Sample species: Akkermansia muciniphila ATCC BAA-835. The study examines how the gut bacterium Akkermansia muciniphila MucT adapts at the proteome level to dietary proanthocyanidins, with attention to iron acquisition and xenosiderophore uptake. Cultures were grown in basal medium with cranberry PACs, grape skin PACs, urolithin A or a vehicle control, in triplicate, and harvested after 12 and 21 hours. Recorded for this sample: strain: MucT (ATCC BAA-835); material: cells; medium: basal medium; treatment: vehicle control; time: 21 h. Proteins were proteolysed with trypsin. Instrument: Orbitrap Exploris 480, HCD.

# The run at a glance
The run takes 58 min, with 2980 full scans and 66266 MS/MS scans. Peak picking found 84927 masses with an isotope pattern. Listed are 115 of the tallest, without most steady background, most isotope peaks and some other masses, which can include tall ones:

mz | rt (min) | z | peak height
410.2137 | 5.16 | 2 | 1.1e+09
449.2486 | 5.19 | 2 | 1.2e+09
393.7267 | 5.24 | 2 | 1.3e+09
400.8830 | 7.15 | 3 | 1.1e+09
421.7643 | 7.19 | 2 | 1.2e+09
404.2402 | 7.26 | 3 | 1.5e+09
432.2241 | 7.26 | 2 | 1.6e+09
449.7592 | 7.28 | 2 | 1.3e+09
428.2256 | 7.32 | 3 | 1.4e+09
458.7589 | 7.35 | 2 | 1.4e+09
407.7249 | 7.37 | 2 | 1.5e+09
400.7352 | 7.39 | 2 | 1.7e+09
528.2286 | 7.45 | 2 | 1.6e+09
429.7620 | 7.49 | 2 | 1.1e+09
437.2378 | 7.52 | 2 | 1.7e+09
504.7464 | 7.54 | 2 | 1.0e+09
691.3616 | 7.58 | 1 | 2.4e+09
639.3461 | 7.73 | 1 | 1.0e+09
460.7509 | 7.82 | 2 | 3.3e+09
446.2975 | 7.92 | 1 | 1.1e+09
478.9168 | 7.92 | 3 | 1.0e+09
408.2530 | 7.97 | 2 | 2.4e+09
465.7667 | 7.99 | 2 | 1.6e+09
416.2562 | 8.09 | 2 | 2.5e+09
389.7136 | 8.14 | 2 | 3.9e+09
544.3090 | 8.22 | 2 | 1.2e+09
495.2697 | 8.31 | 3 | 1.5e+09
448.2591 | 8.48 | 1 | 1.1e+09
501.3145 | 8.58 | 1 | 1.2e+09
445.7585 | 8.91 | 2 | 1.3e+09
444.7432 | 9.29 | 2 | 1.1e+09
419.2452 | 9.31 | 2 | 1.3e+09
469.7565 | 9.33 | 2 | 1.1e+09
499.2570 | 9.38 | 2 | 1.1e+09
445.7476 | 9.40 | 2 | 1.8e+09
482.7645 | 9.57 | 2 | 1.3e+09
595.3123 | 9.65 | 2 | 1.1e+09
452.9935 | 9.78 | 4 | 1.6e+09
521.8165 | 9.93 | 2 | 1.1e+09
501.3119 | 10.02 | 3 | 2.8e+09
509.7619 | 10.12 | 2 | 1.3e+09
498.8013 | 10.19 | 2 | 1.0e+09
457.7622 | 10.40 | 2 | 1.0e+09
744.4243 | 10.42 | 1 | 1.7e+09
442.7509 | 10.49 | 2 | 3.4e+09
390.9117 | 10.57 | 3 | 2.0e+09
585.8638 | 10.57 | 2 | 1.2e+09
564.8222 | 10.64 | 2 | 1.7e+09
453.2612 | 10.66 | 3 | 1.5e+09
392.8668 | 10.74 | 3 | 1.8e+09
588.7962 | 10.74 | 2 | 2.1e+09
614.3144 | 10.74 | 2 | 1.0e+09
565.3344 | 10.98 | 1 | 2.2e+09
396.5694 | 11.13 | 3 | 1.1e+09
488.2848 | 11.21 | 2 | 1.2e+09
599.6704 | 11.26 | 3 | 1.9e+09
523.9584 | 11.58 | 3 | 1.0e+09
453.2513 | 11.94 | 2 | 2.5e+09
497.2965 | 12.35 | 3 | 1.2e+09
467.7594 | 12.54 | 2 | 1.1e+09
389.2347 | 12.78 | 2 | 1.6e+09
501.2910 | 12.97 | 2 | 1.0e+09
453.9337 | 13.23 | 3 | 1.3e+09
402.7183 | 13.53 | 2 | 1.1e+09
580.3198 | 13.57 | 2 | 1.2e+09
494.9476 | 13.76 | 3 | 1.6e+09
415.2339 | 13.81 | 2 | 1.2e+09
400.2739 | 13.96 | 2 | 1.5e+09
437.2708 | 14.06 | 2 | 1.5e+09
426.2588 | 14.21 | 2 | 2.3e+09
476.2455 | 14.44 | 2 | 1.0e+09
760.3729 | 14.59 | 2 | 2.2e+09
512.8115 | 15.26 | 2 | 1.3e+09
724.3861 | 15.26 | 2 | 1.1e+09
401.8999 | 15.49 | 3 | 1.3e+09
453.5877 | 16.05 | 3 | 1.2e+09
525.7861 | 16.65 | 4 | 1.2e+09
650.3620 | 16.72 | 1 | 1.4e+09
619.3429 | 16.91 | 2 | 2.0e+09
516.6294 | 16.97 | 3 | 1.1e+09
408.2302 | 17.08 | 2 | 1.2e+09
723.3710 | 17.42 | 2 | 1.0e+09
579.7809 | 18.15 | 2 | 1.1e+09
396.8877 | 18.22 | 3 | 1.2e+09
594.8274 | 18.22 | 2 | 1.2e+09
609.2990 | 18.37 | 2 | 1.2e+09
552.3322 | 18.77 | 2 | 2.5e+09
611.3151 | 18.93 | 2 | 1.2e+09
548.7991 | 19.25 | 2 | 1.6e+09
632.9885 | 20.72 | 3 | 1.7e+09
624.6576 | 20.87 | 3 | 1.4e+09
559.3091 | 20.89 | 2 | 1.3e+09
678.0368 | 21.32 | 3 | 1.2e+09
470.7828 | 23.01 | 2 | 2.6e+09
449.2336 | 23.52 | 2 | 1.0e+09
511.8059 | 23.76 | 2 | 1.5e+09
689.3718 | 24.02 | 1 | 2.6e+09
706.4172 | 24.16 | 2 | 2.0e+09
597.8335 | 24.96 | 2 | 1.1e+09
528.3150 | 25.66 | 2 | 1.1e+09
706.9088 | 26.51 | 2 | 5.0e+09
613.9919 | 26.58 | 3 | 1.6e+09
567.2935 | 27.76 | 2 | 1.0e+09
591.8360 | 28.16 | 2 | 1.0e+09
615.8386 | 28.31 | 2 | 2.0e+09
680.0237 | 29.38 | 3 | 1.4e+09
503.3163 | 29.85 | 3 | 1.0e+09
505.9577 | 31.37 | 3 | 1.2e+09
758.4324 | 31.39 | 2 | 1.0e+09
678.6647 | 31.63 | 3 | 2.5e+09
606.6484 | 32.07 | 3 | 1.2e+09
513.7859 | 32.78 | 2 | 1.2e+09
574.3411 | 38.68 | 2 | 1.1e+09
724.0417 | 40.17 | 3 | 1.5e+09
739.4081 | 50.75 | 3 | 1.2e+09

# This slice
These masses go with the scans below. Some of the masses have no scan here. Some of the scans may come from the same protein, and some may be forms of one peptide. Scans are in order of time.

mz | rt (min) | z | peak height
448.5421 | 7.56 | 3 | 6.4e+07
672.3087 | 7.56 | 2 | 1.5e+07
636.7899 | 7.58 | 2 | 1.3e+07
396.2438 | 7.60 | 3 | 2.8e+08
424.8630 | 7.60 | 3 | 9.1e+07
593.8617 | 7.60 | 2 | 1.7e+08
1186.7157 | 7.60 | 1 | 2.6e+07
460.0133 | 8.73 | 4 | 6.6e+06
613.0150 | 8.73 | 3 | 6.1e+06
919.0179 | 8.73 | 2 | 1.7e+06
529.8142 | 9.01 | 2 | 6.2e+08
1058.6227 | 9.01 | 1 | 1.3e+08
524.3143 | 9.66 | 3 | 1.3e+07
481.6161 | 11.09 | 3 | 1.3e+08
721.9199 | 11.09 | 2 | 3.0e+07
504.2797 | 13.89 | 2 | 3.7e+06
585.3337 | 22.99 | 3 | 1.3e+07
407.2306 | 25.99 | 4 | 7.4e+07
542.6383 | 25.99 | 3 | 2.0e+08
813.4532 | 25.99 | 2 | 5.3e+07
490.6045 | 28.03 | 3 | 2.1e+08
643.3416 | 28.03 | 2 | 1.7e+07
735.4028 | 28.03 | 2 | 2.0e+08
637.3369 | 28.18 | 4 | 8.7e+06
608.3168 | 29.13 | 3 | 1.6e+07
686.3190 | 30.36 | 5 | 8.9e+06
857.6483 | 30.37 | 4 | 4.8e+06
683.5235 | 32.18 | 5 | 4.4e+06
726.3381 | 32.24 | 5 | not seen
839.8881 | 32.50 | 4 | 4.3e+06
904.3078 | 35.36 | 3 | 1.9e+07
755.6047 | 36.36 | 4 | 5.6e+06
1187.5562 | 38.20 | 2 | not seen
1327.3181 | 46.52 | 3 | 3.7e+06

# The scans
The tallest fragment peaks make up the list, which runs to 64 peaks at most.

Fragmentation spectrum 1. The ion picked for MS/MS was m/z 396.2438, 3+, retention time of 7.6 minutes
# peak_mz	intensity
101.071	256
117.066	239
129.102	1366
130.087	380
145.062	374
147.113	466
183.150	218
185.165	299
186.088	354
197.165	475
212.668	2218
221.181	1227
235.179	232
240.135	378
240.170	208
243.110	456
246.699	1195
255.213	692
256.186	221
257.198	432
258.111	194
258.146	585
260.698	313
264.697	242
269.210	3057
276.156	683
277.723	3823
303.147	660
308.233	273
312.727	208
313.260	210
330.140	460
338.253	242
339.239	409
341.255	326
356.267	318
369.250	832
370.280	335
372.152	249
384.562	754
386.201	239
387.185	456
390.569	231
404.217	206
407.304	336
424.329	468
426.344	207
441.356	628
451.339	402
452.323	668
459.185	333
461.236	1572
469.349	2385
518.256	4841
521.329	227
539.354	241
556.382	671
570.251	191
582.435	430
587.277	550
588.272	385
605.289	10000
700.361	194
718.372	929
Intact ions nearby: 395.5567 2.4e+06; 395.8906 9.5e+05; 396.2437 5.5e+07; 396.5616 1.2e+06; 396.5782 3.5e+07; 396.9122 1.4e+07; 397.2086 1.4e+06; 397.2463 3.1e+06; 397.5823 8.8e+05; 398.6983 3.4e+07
Rank 1: KKVILSGGQEK, probability 99%
Ion assignments: Imm-Q 101.071 | internal SG-CO 117.066 | b2++ 129.102 | y1-NH3 130.087 | internal SG 145.062 | y1 147.113 | internal GQ 186.088 | b4++ 235.179 | b2-NH3 240.170 | internal GGQ 243.110 | b2 257.198 | internal QE 258.111 | y2-H2O 258.146 | y2 276.156 | y6++ 303.147 | internal SGGQ 330.140 | b3-H2O 338.253 | b3-NH3 339.239 | internal KVI 341.255 | b3 356.267 | internal GGQE 372.152 | y3-H2O 386.201 | y3-NH3 387.185 | parent-NH3+++ 390.569 | y3 404.217 | a4 441.356 | b4-H2O 451.339 | b4-NH3 452.323 | y4 461.236 | b4 469.349 | y5 518.256 | b5 582.435 | y6-H2O 587.277 | y6-NH3 588.272 | y6 605.289 | y7-H2O 700.361 | y7 718.372

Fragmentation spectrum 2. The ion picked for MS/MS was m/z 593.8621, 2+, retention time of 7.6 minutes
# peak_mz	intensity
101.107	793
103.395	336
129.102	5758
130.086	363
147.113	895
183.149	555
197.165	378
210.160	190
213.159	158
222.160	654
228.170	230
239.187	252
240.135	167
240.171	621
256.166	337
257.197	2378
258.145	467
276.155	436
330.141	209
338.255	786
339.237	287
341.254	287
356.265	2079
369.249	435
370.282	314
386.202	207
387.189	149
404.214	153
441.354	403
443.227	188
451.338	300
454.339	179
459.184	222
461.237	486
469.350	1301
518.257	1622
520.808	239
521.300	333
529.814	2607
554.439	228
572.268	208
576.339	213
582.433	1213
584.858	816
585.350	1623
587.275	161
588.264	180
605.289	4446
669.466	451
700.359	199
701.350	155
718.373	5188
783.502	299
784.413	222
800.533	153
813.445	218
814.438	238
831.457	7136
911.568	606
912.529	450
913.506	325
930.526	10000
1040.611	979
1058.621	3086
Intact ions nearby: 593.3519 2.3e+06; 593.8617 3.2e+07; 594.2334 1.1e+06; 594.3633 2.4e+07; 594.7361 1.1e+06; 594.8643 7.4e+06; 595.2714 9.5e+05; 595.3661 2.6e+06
Same neutral mass as scan 1, in a different charge state and at about the same time. The peaks in common include that scan's b5, y1, y2, y3, y4, y5, y6 and y7.
Rank 1: KKVILSGGQEK, probability 99%
Ion assignments: a1 101.107 | y1-H2O 129.102 | y1-NH3 130.086 | y1 147.113 | internal VI 213.159 | internal KV 228.170 | b2-H2O 239.187 | b2-NH3 240.171 | b2 257.197 | y2-H2O 258.145 | y2 276.155 | internal SGGQ 330.141 | b3-H2O 338.255 | b3-NH3 339.237 | internal KVI 341.254 | b3 356.265 | y3-H2O 386.202 | y3-NH3 387.189 | y3 404.214 | a4 441.354 | y4-H2O 443.227 | b4-H2O 451.338 | internal KVIL 454.339 | y4 461.237 | b4 469.350 | y5 518.257 | b10++ 520.808 | y10-NH3++ 521.300 | y10++ 529.814 | a5 554.439 | b5 582.433 | parent-H2O++ 584.858 | parent-NH3++ 585.350 | y6-H2O 587.275 | y6-NH3 588.264 | y6 605.289 | b6 669.466 | y7-H2O 700.359 | y7-NH3 701.350 | y7 718.373 | b8 783.502 | y8-H2O 813.445 | y8-NH3 814.438 | y8 831.457 | b9 911.568 | y9-NH3 913.506 | y9 930.526 | b10 1040.611 | y10 1058.621

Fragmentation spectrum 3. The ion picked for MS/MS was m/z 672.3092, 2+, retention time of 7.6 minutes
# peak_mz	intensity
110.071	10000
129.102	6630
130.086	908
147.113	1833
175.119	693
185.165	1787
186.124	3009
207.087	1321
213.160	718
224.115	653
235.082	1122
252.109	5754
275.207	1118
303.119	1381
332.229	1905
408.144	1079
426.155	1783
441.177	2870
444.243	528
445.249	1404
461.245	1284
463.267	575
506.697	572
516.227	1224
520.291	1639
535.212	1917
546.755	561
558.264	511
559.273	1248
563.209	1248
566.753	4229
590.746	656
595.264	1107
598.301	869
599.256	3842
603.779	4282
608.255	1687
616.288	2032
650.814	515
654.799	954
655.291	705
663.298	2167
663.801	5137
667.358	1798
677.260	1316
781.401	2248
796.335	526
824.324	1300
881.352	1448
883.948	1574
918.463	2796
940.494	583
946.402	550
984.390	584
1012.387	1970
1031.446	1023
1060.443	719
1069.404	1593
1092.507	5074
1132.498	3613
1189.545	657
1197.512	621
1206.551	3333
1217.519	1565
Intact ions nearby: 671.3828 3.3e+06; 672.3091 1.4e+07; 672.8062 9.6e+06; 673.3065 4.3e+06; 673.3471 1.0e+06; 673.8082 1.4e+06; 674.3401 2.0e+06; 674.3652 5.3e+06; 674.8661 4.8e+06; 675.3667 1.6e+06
Rank 1: HNC[Propionamide]HNFGMGKK, probability 90%
Ion assignments: Imm-H 110.071 | y1-H2O 129.102 | y1-NH3 130.086 | y1 147.113 | internal GK 186.124 | a2 224.115 | b2-NH3 235.082 | b2 252.109 | y2 275.207 | y3 332.229 | b3-H2O 408.144 | b3 426.155 | b7++ 441.177 | y4 463.267 | b8++ 506.697 | y5 520.291 | b9++ 535.212 | y9++ 546.755 | b4 563.209 | b10-NH3++ 590.746 | y10-NH3++ 595.264 | b10++ 599.256 | y10++ 603.779 | parent-H2O++ 663.298 | parent-NH3++ 663.801 | y6 667.358 | b5 677.260 | y7 781.401 | a6 796.335 | b6 824.324 | b7 881.352 | y8 918.463 | a8 984.390 | b8 1012.387 | b9 1069.404 | y9 1092.507 | b10 1197.512 | y10 1206.551

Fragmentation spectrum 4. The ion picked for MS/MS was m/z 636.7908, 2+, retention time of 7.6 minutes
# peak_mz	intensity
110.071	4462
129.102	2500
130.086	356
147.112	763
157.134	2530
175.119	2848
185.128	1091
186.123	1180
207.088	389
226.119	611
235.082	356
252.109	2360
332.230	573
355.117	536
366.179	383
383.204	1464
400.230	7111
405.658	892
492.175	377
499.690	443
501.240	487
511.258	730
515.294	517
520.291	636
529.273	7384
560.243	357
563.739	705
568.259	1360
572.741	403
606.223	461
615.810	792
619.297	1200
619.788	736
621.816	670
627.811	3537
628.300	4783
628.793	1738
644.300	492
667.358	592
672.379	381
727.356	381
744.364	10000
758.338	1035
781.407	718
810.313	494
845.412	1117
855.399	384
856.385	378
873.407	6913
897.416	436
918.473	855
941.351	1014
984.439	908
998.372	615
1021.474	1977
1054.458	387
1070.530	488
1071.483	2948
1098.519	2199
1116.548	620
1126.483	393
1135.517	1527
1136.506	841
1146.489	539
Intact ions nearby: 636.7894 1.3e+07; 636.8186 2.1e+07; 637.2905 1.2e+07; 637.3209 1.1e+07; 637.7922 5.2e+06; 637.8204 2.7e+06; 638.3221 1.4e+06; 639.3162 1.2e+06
Compared with scan 3, the neutral mass is about 71.04 Da lighter. The peaks in common include scan 3's b2, y1, y3, y5, y6, y7 and y8. Moved by the same mass, divided by the ion's charge: scan 3's b3 to 355.117, b4 to 492.175, b5 to 606.223, b7 to 810.313, b7++ to 405.658.
Rank 1: HNCHNFGMGKK, probability 99%
Ion assignments: Imm-H 110.071 | y1-H2O 129.102 | y1-NH3 130.086 | y1 147.112 | b2-NH3 235.082 | b2 252.109 | y3 332.230 | b3 355.117 | b7++ 405.658 | b4 492.175 | b9++ 499.690 | y5 520.291 | b10++ 563.739 | y10++ 568.259 | b5 606.223 | y6 667.358 | y7 781.407 | b7 810.313 | y8 918.473 | b8 941.351 | b9 998.372 | y9 1021.474 | b10 1126.483 | y10 1135.517
Another precursor seems to contribute: ALSSRNDEPQR [z=2] - y1 175.119 | b2 185.128 | y3 400.230 | b5 515.294 | y4 529.273 | y5 644.300 | b7 744.364 | b8 873.407 | b10 1098.519

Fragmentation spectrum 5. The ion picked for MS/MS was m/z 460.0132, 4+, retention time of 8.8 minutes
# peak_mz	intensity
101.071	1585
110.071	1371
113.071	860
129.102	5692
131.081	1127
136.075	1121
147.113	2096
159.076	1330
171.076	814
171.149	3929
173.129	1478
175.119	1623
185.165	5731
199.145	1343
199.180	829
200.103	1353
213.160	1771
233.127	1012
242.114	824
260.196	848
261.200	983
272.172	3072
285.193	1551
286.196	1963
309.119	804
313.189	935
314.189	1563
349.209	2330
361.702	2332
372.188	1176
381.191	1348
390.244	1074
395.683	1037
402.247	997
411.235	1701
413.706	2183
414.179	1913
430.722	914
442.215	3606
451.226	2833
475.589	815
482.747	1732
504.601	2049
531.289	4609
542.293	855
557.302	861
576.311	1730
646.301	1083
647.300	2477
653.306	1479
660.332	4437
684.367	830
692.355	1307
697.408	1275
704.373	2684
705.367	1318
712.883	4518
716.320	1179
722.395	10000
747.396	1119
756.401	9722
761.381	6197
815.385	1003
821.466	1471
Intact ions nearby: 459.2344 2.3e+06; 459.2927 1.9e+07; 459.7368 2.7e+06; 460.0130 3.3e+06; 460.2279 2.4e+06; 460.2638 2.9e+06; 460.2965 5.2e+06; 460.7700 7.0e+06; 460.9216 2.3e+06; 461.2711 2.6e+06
Rank 1: VILSGGQEKIDKRHEK, probability 90%
Ion assignments: Imm-Q 101.071 | Imm-H 110.071 | y1-H2O 129.102 | y1 147.113 | a2 185.165 | b2 213.160 | y5++ 349.209 | y12+++ 475.589 | y13+++ 504.601 | y14+++ 542.293 | y11++ 684.367 | y5 697.408 | y12-NH3++ 704.373 | y12++ 712.883 | y13-H2O++ 747.396 | y13++ 756.401

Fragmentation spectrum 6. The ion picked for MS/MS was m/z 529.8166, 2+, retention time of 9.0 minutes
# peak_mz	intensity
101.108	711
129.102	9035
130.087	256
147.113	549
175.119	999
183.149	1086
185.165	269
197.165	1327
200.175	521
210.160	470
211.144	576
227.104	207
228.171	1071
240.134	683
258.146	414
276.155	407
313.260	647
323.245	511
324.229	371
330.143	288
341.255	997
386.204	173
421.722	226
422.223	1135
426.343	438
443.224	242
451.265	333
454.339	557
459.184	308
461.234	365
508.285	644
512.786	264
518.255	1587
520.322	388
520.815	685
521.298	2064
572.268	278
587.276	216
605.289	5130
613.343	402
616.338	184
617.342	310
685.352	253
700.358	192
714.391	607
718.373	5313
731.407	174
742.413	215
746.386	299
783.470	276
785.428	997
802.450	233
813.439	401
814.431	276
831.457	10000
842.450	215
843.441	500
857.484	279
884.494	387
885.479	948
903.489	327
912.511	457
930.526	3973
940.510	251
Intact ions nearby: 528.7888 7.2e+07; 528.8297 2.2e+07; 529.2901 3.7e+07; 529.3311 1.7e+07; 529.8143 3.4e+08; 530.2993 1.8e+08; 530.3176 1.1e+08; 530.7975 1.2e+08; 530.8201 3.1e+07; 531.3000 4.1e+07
Relative to scan 1, this peptide measures about 128.09 Da lighter. Shared peaks include that scan's y1, y2, y4, y5, y6 and y7. Moved by the same mass: that scan's b3 to 228.171 (b2 here), b4 to 341.255 (b3 here), b5 to 454.339 (b4 here).
Rank 1: KVILSGGQEK, probability 99%
Ion assignments: a1 101.108 | y1-H2O 129.102 | y1-NH3 130.087 | y1 147.113 | a2 200.175 | b2-H2O 210.160 | b2-NH3 211.144 | b2 228.171 | y2-H2O 258.146 | y2 276.155 | a3 313.260 | b3-H2O 323.245 | b3-NH3 324.229 | internal SGGQ 330.143 | b3 341.255 | y3-H2O 386.204 | a4 426.343 | y4-H2O 443.224 | b4 454.339 | y4 461.234 | y5 518.255 | parent-NH3++ 521.298 | y6-H2O 587.276 | y6 605.289 | y7-H2O 700.358 | y7 718.373 | b8 783.470 | y8-H2O 813.439 | y8-NH3 814.431 | y8 831.457 | b9 912.511 | y9 930.526

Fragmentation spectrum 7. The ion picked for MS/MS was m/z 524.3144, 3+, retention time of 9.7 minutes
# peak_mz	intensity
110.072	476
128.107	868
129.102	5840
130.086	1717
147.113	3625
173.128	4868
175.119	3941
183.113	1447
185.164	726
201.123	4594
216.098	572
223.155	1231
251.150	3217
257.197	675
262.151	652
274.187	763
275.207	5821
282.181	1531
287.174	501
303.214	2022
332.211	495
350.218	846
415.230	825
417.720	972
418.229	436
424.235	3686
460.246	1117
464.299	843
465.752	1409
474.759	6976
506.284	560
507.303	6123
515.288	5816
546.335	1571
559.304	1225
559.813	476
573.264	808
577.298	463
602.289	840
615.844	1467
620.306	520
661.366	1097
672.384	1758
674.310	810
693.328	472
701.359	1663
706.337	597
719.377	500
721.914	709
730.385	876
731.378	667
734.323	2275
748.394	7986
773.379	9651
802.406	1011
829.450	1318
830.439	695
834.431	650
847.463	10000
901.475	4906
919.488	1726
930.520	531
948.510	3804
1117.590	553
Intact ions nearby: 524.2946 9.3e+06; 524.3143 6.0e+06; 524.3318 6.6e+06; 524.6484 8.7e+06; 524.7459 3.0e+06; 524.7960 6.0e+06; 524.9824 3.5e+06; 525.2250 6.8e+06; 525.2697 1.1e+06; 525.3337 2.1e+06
Rank 1: KVILSGGQEKIDKR, probability 90%
Ion assignments: y1 175.119 | y2 303.214 | y10++ 559.304 | y11++ 615.844 | y12++ 672.384 | y13++ 721.914 | y10 1117.590

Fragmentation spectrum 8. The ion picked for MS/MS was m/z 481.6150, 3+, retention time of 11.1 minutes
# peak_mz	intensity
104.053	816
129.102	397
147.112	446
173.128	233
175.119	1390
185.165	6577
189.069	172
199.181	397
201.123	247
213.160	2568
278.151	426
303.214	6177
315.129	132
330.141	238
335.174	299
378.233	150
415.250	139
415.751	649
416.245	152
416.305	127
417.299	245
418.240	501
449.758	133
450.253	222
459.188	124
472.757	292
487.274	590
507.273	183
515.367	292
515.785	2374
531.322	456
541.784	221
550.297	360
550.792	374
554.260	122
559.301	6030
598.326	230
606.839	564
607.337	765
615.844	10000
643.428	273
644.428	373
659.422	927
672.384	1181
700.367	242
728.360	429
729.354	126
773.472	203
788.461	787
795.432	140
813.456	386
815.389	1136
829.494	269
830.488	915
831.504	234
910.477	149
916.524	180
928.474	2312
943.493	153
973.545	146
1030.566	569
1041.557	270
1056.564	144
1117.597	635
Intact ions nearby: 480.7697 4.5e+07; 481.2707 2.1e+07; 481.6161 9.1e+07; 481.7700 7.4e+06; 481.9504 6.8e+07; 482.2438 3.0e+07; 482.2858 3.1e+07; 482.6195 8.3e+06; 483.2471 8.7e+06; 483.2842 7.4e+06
Against scan 7, the neutral mass is about 128.10 Da lighter. Shared peaks include that scan's y1, y2, y10, y10++, y11++ and y12++.
Rank 1: VILSGGQEKIDKR, probability 99%
Ion assignments: internal LS-CO 173.128 | y1 175.119 | a2 185.165 | internal LS 201.123 | b2 213.160 | y2 303.214 | internal GQE 315.129 | internal SGGQ 330.141 | y3 418.240 | y7-H2O++ 449.758 | y7-NH3++ 450.253 | y8++ 487.274 | y9-NH3++ 507.273 | y9++ 515.785 | y4 531.322 | y10-H2O++ 550.297 | y10-NH3++ 550.792 | y10++ 559.301 | y11-H2O++ 606.839 | y11-H2O++ iso1 607.337 | y11++ 615.844 | y5 659.422 | y12++ 672.384 | y6 788.461 | y7 916.524 | y8 973.545 | y9 1030.566 | y10 1117.597

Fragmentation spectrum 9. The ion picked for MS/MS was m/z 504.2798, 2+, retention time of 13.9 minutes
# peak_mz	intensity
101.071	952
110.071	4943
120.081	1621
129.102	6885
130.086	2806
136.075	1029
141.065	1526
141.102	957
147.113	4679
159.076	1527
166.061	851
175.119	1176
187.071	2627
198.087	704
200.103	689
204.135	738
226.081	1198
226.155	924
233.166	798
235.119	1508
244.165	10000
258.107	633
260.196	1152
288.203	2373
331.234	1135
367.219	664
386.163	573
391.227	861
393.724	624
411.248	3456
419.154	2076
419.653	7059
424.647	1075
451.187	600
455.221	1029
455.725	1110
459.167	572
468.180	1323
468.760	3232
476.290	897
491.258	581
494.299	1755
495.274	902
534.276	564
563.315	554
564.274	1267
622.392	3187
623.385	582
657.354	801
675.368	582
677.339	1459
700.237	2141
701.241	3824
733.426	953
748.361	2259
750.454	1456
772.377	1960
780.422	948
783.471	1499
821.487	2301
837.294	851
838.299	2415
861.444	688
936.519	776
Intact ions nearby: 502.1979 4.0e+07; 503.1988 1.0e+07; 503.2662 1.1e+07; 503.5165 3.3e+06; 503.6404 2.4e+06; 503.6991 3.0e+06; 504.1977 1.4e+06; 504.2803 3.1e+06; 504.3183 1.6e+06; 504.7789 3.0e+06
Rank 1: ADAQKYALK, probability 99%
Ion assignments: Imm-Q 101.071 | y1-H2O 129.102 | y1-NH3 130.086 | Imm-Y 136.075 | y1 147.113 | a2 159.076 | b2 187.071 | b3 258.107 | y2 260.196 | y3 331.234 | y6-NH3++ 367.219 | b4 386.163 | y7++ 411.248 | y8++ 468.760 | y4-H2O 476.290 | internal AQKY 491.258 | y4 494.299 | parent-H2O++ 495.274 | y5 622.392 | y6-NH3 733.426 | b7 748.361 | y6 750.454 | y7 821.487 | b8 861.444 | y8 936.519

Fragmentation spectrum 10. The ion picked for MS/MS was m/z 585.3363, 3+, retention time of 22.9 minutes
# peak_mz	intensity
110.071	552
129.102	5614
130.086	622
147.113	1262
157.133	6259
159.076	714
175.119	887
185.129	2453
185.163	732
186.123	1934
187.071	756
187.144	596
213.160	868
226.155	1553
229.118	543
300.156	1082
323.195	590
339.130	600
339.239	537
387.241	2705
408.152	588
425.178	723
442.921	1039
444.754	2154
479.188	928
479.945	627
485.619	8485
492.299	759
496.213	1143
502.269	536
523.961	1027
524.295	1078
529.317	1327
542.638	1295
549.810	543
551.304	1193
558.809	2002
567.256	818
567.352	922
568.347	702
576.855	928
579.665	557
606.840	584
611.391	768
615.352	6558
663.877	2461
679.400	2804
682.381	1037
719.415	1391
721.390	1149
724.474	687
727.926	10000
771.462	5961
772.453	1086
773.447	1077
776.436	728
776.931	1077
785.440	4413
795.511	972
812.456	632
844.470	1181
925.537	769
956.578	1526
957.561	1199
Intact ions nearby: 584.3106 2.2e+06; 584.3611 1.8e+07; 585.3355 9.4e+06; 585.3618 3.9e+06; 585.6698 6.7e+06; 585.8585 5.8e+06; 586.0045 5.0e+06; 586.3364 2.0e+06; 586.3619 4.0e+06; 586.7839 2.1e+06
Rank 1: AIDPKLIDDLNSRRK, probability 99%
Ion assignments: y1-H2O 129.102 | y1-NH3 130.086 | y1 147.113 | a2 157.133 | b2 185.129 | internal PK 226.155 | internal ID 229.118 | b3 300.156 | internal PKL 339.239 | y6++ 387.241 | y7++ 444.754 | y12+++ 485.619 | y8++ 502.269 | y13+++ 523.961 | y13+++ iso1 524.295 | y4-NH3 529.317 | y9-H2O++ 549.810 | y9++ 558.809 | internal PKLID 567.352 | parent-NH3+++ 579.665 | y10-NH3++ 606.840 | y10++ 615.352 | y11++ 679.400 | internal PKLIDD 682.381 | y12-NH3++ 719.415 | y12++ 727.926 | y13-H2O++ 776.436 | y13-NH3++ 776.931 | y13++ 785.440
Another precursor seems to contribute: LTGKPLSDLVK [z=2] - y7 771.462 | b8 812.456 | b9 925.537 | y9 956.578

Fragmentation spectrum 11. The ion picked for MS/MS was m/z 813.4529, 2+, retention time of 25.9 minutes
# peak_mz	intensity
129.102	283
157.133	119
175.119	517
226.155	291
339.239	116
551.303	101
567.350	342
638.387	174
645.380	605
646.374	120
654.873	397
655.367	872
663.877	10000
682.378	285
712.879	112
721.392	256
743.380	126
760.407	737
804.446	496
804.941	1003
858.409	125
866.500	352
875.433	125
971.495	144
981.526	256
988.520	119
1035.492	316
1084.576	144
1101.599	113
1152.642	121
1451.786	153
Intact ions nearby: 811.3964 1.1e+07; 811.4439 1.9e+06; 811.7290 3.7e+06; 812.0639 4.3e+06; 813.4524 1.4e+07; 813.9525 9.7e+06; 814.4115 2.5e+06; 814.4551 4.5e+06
Compared with scan 10, this peptide measures about 128.10 Da lighter. Shifted by that mass, divided by the ion's charge: that scan's y10++ to 551.303 (y9++ here), y12++ to 663.877 (y11++ here), y13++ to 721.392 (y12++ here).
Rank 1: AIDPKLIDDLNSRR, probability 99%
Ion assignments: a2 157.133 | y1 175.119 | internal PK 226.155 | internal PKL 339.239 | y9++ 551.303 | internal PKLID 567.350 | b6 638.387 | y5 645.380 | y11-H2O++ 654.873 | y11-NH3++ 655.367 | y11++ 663.877 | internal PKLIDD 682.378 | y12-NH3++ 712.879 | y12++ 721.392 | y6-NH3 743.380 | y6 760.407 | parent-H2O++ 804.446 | parent-NH3++ 804.941 | y7-NH3 858.409 | b8 866.500 | y7 875.433 | y8-NH3 971.495 | b9 981.526 | y8 988.520 | y9-NH3 1084.576 | y9 1101.599 | b13 1451.786

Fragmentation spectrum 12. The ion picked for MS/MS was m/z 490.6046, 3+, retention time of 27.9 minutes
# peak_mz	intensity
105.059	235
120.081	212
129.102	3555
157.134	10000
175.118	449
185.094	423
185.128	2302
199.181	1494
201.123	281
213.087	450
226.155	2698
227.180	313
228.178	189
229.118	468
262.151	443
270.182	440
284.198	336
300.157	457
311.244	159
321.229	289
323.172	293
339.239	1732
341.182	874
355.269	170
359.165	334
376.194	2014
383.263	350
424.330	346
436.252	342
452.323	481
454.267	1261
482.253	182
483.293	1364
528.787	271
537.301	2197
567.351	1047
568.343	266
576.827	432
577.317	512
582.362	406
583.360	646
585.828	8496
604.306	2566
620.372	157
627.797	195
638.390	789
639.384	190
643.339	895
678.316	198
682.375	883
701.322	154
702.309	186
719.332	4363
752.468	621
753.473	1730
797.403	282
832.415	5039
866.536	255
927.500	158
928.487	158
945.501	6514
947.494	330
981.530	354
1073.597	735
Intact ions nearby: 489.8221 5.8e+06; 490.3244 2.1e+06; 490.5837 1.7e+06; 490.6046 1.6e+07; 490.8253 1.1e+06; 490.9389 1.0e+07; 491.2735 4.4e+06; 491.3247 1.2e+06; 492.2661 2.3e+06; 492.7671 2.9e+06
Compared with scan 11, this peptide measures about 156.10 Da lighter. Shared peaks include scan 11's b6, b9 and y1. Shifted by that mass, divided by the ion's charge: that scan's y6 to 604.306 (y5 here), y7 to 719.332 (y6 here), y8 to 832.415 (y7 here), y9 to 945.501 (y8 here), y11++ to 585.828 (y10++ here).
Rank 1: AIDPKLIDDLNSR, probability 99%
Ion assignments: a2 157.134 | y1 175.118 | internal DP-CO 185.094 | b2 185.128 | internal ID-CO 201.123 | internal DP 213.087 | internal PK 226.155 | internal ID 229.118 | y2 262.151 | b3 300.157 | internal PKL 339.239 | internal DPK 341.182 | internal KLI 355.269 | y3-NH3 359.165 | y3 376.194 | internal PKLI 452.323 | internal IDPK 454.267 | y9-NH3++ 528.787 | y9++ 537.301 | internal PKLID 567.351 | y10-H2O++ 576.827 | y10-NH3++ 577.317 | y10++ 585.828 | y5 604.306 | b6-H2O 620.372 | b6 638.390 | y11++ 643.339 | internal PKLIDD 682.375 | y6-H2O 701.322 | y6-NH3 702.309 | y6 719.332 | y7 832.415 | y8 945.501 | b9 981.530 | y9 1073.597
Another precursor seems to contribute: LLGIVPPAAK [z=2] - b3 284.198 | y5 483.293 | y6 582.362 | y8 752.468

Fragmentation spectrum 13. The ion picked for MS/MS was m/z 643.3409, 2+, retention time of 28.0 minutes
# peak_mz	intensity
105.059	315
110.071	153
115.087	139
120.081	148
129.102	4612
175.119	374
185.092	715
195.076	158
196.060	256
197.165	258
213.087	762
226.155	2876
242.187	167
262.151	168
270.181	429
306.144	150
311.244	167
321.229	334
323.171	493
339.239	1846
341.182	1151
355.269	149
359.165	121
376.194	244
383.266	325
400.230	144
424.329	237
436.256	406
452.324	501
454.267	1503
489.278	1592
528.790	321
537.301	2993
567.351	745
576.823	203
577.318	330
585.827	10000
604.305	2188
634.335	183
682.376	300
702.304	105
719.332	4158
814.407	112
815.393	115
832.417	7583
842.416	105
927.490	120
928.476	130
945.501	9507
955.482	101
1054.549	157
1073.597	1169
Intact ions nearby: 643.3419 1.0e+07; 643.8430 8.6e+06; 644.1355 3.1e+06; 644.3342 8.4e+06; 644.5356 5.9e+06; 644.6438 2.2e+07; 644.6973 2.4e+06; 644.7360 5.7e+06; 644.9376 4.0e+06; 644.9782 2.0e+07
Compared with scan 12, the neutral mass is about 184.12 Da lighter. The two peak together, so the shorter may have broken off the longer in the ion source. Shared peaks include that scan's y3, y5, y6, y7, y8, y9, y9++ and y10++. Shifted by that mass: scan 12's b6 to 454.267 (b4 here).
Rank 1: DPKLIDDLNSR, probability 99%
Ion assignments: y1 175.119 | a2 185.092 | b2-H2O 195.076 | b2 213.087 | internal PK 226.155 | internal KL 242.187 | y2 262.151 | b3-H2O 323.171 | internal PKL 339.239 | b3 341.182 | internal KLI 355.269 | y3-NH3 359.165 | y3 376.194 | b4-H2O 436.256 | internal PKLI 452.324 | b4 454.267 | y4 489.278 | y9-NH3++ 528.790 | y9++ 537.301 | b5 567.351 | y10-H2O++ 576.823 | y10-NH3++ 577.318 | y10++ 585.827 | y5 604.305 | parent-H2O++ 634.335 | b6 682.376 | y6-NH3 702.304 | y6 719.332 | y7-H2O 814.407 | y7-NH3 815.393 | y7 832.417 | y8-H2O 927.490 | y8-NH3 928.476 | y8 945.501 | y9 1073.597

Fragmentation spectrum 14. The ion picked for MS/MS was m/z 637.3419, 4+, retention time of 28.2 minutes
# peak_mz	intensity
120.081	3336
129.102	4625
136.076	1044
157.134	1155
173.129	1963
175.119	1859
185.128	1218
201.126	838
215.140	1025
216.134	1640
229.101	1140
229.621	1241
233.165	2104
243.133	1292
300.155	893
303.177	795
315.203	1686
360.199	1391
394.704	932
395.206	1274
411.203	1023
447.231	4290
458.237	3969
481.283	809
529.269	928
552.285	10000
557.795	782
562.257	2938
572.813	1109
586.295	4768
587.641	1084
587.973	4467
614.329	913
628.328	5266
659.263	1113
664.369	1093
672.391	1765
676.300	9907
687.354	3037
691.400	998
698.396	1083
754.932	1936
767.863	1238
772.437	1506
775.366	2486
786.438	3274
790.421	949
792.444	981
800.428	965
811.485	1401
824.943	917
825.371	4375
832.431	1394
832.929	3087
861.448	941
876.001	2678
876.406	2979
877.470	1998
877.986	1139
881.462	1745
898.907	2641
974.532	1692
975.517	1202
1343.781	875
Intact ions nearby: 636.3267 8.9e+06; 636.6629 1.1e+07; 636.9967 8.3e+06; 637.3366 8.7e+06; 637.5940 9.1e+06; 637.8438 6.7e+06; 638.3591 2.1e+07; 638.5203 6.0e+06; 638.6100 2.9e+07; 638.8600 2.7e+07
Rank 1: IADAQKYALKAGIPMVTVNDSGGAR, probability 99%
Ion assignments: Imm-Y 136.076 | a2 157.134 | y1 175.119 | b2 185.128 | b3 300.155 | y3 303.177 | y4 360.199 | y5 447.231 | y6 562.257 | b13++ 672.391 | y7 676.300 | y14++ 687.354 | y8 775.366 | b15++ 786.438 | b7 790.421 | b8 861.448 | y9 876.406 | b17-NH3++ 877.986 | b9 974.532 | b13 1343.781

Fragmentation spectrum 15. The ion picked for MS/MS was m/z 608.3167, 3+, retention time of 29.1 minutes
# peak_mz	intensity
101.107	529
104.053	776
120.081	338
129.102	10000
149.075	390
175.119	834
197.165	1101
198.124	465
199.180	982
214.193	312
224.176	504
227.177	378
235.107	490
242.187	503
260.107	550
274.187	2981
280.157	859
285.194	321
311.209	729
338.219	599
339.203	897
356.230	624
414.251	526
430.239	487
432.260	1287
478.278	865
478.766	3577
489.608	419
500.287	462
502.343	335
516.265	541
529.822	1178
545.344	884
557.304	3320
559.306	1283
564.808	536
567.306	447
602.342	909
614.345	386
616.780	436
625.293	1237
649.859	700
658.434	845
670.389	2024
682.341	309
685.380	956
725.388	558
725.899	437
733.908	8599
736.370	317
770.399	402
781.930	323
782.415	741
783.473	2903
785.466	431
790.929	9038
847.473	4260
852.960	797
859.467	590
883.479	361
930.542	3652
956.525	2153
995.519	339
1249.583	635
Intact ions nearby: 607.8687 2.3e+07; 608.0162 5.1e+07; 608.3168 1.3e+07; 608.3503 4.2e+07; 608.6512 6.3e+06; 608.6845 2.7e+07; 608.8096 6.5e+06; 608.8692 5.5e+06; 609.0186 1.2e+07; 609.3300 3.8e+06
Rank 1: LLSFLPSNNTEEPPHK, probability 90%
Ion assignments: Imm-K 101.107 | Imm-F 120.081 | y1-H2O 129.102 | a2 199.180 | b2 227.177 | y4 478.278 | y11-NH3++ 616.780 | y11++ 625.293 | y6 736.370 | y11 1249.583
Another precursor seems to contribute: GVKFLLPADVR [z=2] - y1 175.119 | y2 274.187 | b3 285.194 | b4 432.260 | b5 545.344 | y5 557.304 | b6 658.434 | y6 670.389 | y7 783.473 | y8 930.542

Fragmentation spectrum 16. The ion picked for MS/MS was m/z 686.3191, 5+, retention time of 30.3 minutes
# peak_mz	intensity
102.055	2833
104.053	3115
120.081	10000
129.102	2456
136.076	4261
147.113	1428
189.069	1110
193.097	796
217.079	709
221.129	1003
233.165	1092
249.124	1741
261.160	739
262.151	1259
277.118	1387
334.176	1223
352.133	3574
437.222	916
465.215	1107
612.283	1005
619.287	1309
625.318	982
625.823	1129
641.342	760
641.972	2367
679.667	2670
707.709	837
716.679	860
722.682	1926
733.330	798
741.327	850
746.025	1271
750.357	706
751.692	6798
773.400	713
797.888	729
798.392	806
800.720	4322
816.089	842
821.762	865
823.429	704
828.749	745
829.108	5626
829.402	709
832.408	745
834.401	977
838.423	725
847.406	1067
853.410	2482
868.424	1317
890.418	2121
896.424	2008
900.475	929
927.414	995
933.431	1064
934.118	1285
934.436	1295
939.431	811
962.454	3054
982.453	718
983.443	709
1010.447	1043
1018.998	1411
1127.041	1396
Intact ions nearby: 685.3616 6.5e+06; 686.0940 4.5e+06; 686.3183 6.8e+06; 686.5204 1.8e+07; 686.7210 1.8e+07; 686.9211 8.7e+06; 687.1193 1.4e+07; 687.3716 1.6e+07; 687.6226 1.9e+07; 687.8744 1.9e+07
Rank 1: MGYLFEEGTFSEIGMHVRHNC[Propionamide]HNFGMGKK, probability 60% or another sequence or form, probability 40%
Ion assignments: Imm-E 102.055 | Imm-M 104.053 | Imm-F 120.081 | y1-H2O 129.102 | Imm-Y 136.076 | y1 147.113 | b2 189.069 | internal TF-CO 221.129 | internal LF-CO 233.165 | internal TF 249.124 | internal LF 261.160 | internal FE 277.118 | internal GYL 334.176 | b3 352.133 | a4 437.222 | b4 465.215 | b5 612.283 | y16+++ 641.972 | y17+++ 679.667 | y18+++ 722.682 | b6 741.327 | y12++ 750.357 | y19+++ 751.692 | y20+++ 800.720 | y21+++ 834.401 | y22+++ 853.410 | y14++ 868.424 | y23+++ 896.424 | y24+++ 939.431 | y16++ 962.454 | y17++ 1018.998 | y19++ 1127.041

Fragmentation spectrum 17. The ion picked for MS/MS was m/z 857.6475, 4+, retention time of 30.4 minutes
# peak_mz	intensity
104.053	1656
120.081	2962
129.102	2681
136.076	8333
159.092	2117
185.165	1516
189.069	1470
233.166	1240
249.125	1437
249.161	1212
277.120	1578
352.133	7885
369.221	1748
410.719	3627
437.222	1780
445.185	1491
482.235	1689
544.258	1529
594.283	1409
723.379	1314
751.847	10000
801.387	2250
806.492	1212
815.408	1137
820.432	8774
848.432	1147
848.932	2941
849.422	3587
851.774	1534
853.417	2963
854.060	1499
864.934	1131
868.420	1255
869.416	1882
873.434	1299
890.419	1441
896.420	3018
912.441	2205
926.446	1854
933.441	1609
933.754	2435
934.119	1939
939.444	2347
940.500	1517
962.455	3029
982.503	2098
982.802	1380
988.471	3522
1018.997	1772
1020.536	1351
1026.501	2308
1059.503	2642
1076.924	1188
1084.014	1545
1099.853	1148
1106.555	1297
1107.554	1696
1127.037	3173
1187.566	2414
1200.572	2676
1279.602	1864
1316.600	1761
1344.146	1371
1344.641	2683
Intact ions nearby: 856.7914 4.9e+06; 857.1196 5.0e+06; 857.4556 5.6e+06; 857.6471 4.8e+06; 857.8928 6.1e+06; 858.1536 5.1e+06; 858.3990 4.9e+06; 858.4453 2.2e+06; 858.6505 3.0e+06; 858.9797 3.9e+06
Rank 1: MGYLFEEGTFSEIGMHVRHNC[Propionamide]HNFGMGKK, probability 30% or another sequence or form, probability 70%
Ion assignments: Imm-M 104.053 | Imm-F 120.081 | y1-H2O 129.102 | Imm-Y 136.076 | b2 189.069 | b3 352.133 | b5-H2O 594.283 | y22+++ 853.417 | y14++ 868.420 | y23+++ 896.420 | y24+++ 939.444 | y16++ 962.455 | y25+++ 988.471 | y17++ 1018.997 | y19++ 1127.037 | y20++ 1200.572 | y22++ 1279.602

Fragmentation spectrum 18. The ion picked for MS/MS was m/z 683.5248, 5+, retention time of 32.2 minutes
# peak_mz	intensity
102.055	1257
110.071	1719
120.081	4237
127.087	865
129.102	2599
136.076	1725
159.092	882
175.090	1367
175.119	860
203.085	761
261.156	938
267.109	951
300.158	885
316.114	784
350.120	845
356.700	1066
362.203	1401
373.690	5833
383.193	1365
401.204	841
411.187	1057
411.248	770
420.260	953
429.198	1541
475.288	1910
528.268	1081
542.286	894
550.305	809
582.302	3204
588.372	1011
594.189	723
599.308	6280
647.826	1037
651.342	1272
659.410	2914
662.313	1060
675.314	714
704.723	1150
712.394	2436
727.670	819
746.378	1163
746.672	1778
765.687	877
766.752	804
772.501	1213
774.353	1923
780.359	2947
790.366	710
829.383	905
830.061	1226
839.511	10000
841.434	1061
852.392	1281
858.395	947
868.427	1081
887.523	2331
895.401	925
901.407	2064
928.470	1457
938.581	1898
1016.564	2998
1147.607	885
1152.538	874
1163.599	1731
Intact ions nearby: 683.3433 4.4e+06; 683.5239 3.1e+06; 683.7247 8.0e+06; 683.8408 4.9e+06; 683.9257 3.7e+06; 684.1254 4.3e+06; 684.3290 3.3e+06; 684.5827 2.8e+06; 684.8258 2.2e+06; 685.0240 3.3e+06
Rank 1: HEKGEMTARDRMGYLFEEGTFSEIGMHVR, probability 90%
Ion assignments: Imm-E 102.055 | Imm-H 110.071 | Imm-F 120.081 | Imm-Y 136.076 | y1 175.119 | b2 267.109 | y5++ 300.158 | internal EEG 316.114 | y6++ 356.700 | y3 411.248 | y4 542.286 | y5 599.308 | y6 712.394 | b18+++ 727.670 | b19+++ 746.672 | b20+++ 780.359 | b21+++ 829.383 | y7 841.434 | b22+++ 858.395 | b23+++ 901.407 | y8 928.470

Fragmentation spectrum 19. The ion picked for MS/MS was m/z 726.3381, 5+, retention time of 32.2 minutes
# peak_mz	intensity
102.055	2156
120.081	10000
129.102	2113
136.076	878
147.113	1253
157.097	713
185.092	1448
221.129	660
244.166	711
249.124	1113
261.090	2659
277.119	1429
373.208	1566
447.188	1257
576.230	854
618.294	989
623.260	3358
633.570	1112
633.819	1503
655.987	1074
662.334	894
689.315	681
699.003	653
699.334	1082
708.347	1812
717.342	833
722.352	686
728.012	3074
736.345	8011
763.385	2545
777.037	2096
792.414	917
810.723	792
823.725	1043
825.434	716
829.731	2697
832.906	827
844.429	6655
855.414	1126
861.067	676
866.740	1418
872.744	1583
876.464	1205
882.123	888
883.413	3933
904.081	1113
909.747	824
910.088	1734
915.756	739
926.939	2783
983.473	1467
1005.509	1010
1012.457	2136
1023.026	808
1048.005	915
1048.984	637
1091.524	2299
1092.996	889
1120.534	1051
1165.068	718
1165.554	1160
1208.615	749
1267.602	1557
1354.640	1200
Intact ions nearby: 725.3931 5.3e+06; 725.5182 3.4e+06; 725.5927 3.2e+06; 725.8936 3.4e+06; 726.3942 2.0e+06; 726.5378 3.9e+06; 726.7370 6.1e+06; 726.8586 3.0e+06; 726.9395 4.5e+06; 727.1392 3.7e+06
Rank 1: DRMGYLFEEGTFSEIGMHVRHNCHNFGMGKK, probability 90%
Ion assignments: Imm-E 102.055 | Imm-F 120.081 | y1-H2O 129.102 | Imm-Y 136.076 | y1 147.113 | internal TF-CO 221.129 | internal TF 249.124 | internal FE 277.119 | y16+++ 618.294 | b5 623.260 | y17+++ 655.987 | y18+++ 699.003 | y18+++ iso1 699.334 | a6 708.347 | y19+++ 728.012 | b6 736.345 | y20+++ 777.037 | y21+++ 810.723 | y22+++ 829.731 | y14++ 832.906 | y23+++ 872.744 | b7 883.413 | b23+++ 904.081 | y24+++ 915.756 | y16++ 926.939 | y17++ 983.473 | b8 1012.457 | y18++ 1048.005 | y19++ 1091.524 | y20++ 1165.068

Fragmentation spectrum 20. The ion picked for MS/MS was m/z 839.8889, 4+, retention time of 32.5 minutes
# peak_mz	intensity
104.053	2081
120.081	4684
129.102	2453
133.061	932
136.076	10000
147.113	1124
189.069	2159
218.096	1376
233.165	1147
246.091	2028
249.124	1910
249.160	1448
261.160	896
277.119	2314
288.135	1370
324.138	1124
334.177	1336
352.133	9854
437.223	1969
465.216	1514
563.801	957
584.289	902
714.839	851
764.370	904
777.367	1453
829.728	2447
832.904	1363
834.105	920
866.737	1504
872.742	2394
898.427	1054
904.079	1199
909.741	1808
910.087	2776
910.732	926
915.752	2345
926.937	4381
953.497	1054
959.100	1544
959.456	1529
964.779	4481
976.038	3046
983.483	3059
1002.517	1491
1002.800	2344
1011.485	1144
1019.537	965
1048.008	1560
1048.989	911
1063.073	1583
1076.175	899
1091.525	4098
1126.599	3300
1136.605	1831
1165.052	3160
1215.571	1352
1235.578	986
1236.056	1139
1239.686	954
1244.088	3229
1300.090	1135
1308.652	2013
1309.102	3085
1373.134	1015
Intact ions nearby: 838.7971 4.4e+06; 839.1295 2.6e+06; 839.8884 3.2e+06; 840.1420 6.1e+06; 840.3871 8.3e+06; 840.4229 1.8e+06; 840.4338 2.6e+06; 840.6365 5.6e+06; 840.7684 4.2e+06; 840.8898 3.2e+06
Against scan 19, this peptide measures about 271.13 Da lighter. The peaks in common include scan 19's y16++, y17++, y18++, y19++, y20++, y22+++, y23+++ and y24+++. Moved by the same mass: scan 19's b5 to 352.133 (b3 here), b6 to 465.216 (b4 here).
Rank 1: MGYLFEEGTFSEIGMHVRHNCHNFGMGKK, probability 99%
Ion assignments: Imm-M 104.053 | Imm-F 120.081 | y1-H2O 129.102 | Imm-Y 136.076 | y1 147.113 | b2 189.069 | internal LF-CO 233.165 | internal GMG 246.091 | internal TF 249.124 | internal LF 261.160 | internal FE 277.119 | a3 324.138 | y6++ 334.177 | b3 352.133 | a4 437.223 | b4 465.216 | y12++ 714.839 | y13++ 764.370 | y22+++ 829.728 | y14++ 832.904 | y23+++ 872.742 | y15++ 898.427 | y24+++ 915.752 | y16++ 926.937 | y25+++ 964.779 | y17++ 983.483 | y18++ 1048.008 | y19++ 1091.525 | y20++ 1165.052 | y21++ 1215.571 | y22-NH3++ 1235.578 | y22++ 1244.088 | y23-NH3++ 1300.090 | y24++ 1373.134

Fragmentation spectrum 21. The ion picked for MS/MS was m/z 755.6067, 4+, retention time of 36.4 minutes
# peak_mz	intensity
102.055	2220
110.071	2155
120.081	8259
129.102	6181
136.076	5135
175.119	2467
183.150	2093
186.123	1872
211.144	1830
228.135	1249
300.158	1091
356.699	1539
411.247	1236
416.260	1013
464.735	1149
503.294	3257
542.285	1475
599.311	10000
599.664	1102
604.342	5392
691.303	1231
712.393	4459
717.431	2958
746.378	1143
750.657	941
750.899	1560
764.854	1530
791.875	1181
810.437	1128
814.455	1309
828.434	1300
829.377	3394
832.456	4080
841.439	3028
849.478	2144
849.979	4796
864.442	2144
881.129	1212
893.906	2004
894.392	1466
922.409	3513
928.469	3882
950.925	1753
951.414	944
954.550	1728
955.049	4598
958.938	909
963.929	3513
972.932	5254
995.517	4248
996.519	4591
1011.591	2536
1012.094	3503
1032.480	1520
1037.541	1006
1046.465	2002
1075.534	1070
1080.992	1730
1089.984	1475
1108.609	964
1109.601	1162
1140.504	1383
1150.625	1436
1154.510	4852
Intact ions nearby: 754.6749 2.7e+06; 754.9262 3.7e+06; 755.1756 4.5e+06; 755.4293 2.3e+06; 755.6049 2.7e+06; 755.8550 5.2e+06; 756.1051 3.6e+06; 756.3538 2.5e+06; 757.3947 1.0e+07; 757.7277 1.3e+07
Compared with scan 18, the neutral mass is about 394.19 Da lighter. The peaks in common include scan 18's y3, y4, y5, y5++, y6, y6++, y7 and y8.
Rank 1: GEMTARDRMGYLFEEGTFSEIGMHVR, probability 90%
Ion assignments: Imm-E 102.055 | Imm-H 110.071 | Imm-F 120.081 | Imm-Y 136.076 | y1 175.119 | y5++ 300.158 | y6++ 356.699 | y3 411.247 | y8++ 464.735 | y4 542.285 | y5 599.311 | y6 712.393 | b13++ 764.854 | b14++ 829.377 | y7 841.439 | b15++ 893.906 | b16++ 922.409 | y8 928.469 | b17-H2O++ 963.929 | b17++ 972.932 | b18++ 1046.465 | y9 1075.534 | b19-H2O++ 1080.992 | b19++ 1089.984 | b20++ 1154.510

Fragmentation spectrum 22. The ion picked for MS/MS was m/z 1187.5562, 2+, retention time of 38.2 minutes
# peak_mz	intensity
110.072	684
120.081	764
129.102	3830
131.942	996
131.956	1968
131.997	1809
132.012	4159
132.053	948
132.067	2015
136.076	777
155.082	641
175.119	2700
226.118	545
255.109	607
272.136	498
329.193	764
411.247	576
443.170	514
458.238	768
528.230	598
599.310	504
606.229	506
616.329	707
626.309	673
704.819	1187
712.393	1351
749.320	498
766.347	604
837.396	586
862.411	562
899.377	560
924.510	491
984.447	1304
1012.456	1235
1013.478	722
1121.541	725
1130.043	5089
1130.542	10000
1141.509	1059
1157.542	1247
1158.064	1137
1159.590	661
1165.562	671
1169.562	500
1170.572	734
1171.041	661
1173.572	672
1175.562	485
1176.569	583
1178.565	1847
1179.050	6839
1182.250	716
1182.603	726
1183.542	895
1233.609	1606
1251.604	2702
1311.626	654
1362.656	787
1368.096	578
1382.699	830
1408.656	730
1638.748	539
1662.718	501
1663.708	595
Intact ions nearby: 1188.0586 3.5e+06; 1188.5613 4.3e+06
Relative to scan 21, this peptide measures about 645.30 Da lighter. Recurring here: that scan's y1, y3, y5 and y6.
Rank 1: DRMGYLFEEGTFSEIGMHVR, probability 99%
Ion assignments: Imm-H 110.072 | Imm-F 120.081 | Imm-Y 136.076 | y1 175.119 | b2-NH3 255.109 | b2 272.136 | y3 411.247 | b4-NH3 443.170 | y5 599.310 | b5-NH3 606.229 | y6 712.393 | b8 1012.456 | y19++ 1130.043 | y19++ iso1 1130.542 | b9 1141.509 | parent-NH3++ 1179.050 | y11 1233.609 | y12 1362.656 | y14 1638.748 | b14 1662.718 | b14 iso1 1663.708

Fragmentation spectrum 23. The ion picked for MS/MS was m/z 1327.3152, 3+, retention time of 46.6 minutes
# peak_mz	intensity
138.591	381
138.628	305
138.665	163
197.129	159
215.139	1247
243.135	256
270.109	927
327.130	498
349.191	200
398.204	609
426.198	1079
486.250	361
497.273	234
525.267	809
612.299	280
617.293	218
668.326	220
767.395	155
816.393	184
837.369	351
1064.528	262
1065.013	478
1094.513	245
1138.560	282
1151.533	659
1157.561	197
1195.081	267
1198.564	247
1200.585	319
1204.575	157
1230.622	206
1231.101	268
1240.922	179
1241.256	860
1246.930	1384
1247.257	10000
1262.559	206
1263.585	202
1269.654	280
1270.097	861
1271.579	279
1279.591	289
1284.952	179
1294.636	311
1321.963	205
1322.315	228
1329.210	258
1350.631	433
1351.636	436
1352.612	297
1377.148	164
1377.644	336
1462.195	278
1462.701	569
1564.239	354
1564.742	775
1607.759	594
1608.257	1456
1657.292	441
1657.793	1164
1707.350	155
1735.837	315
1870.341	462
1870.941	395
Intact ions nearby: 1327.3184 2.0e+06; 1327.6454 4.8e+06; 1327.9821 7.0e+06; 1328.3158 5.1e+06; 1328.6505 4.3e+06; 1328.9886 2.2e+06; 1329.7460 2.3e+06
Rank 1: EIPGDGVVSGFGLVDGRPVACAASDFLAQGGSLGYMHAMK, probability 90%
Ion assignments: a2 215.139 | b2 243.135 | y3 349.191 | y4 486.250 | y5 617.293 | b7 668.326 | b8 767.395 | y7 837.369 | y10 1094.513 | y11 1151.533 | y12-NH3 1262.559 | y12 1279.591 | y13 1350.631 | y13 iso1 1351.636

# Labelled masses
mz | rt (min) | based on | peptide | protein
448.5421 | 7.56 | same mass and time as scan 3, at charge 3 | HNC[Propionamide]HNFGMGKK | Carboxyl transferase (B2UM96)
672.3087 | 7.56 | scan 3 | HNC[Propionamide]HNFGMGKK | Carboxyl transferase (B2UM96)
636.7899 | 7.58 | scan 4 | HNCHNFGMGKK | Carboxyl transferase (B2UM96)
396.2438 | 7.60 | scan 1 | KKVILSGGQEK | Carboxyl transferase (B2UM96)
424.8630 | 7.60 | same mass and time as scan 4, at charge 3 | HNCHNFGMGKK | Carboxyl transferase (B2UM96)
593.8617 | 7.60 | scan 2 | KKVILSGGQEK | Carboxyl transferase (B2UM96)
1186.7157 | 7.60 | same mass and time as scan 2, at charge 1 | KKVILSGGQEK | Carboxyl transferase (B2UM96)
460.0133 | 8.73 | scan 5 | VILSGGQEKIDKRHEK | Carboxyl transferase (B2UM96)
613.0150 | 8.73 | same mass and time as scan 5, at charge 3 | VILSGGQEKIDKRHEK | Carboxyl transferase (B2UM96)
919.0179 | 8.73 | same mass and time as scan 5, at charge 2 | VILSGGQEKIDKRHEK | Carboxyl transferase (B2UM96)
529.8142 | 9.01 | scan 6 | KVILSGGQEK | Carboxyl transferase (B2UM96)
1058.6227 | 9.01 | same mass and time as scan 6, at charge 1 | KVILSGGQEK | Carboxyl transferase (B2UM96)
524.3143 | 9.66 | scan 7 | KVILSGGQEKIDKR | Carboxyl transferase (B2UM96)
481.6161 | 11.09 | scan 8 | VILSGGQEKIDKR | Carboxyl transferase (B2UM96)
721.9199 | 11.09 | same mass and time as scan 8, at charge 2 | VILSGGQEKIDKR | Carboxyl transferase (B2UM96)
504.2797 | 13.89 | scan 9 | ADAQKYALK | Carboxyl transferase (B2UM96)
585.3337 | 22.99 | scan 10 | AIDPKLIDDLNSRRK | Carboxyl transferase (B2UM96)
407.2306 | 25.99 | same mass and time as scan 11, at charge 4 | AIDPKLIDDLNSRR | Carboxyl transferase (B2UM96)
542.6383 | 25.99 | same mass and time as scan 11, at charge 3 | AIDPKLIDDLNSRR | Carboxyl transferase (B2UM96)
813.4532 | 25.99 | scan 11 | AIDPKLIDDLNSRR | Carboxyl transferase (B2UM96)
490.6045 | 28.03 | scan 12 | AIDPKLIDDLNSR | Carboxyl transferase (B2UM96)
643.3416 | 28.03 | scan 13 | DPKLIDDLNSR | Carboxyl transferase (B2UM96)
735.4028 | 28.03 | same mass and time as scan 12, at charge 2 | AIDPKLIDDLNSR | Carboxyl transferase (B2UM96)
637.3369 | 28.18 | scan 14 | IADAQKYALKAGIPMVTVNDSGGAR | Carboxyl transferase (B2UM96)
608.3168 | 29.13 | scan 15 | LLSFLPSNNTEEPPHK | Carboxyl transferase (B2UM96)
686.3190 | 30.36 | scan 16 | MGYLFEEGTFSEIGMHVRHNC[Propionamide]HNFGMGKK (uncertain) | Carboxyl transferase (B2UM96), if the peptide is right
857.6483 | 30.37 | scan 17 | MGYLFEEGTFSEIGMHVRHNC[Propionamide]HNFGMGKK (only a guess) | Carboxyl transferase (B2UM96), if the peptide is right
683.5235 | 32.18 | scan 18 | HEKGEMTARDRMGYLFEEGTFSEIGMHVR | Carboxyl transferase (B2UM96)
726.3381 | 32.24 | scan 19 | DRMGYLFEEGTFSEIGMHVRHNCHNFGMGKK | Carboxyl transferase (B2UM96)
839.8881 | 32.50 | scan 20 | MGYLFEEGTFSEIGMHVRHNCHNFGMGKK | Carboxyl transferase (B2UM96)
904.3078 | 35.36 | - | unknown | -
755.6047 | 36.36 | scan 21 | GEMTARDRMGYLFEEGTFSEIGMHVR | Carboxyl transferase (B2UM96)
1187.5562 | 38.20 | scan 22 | DRMGYLFEEGTFSEIGMHVR | Carboxyl transferase (B2UM96)
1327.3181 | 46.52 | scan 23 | EIPGDGVVSGFGLVDGRPVACAASDFLAQGGSLGYMHAMK | Carboxyl transferase (B2UM96)

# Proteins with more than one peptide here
- Scans 1, 2, 3, 4, 5, 6, 7, 8, 9, 10, 11, 12, 13, 14, 15, 18, 19, 20, 21, 22 and 23: 19 peptides of Carboxyl transferase (Amuc_0201, B2UM96). These scans cover residues 2-135 and 245-260 of its 521 residues. Scans 16 and 17 may belong here too.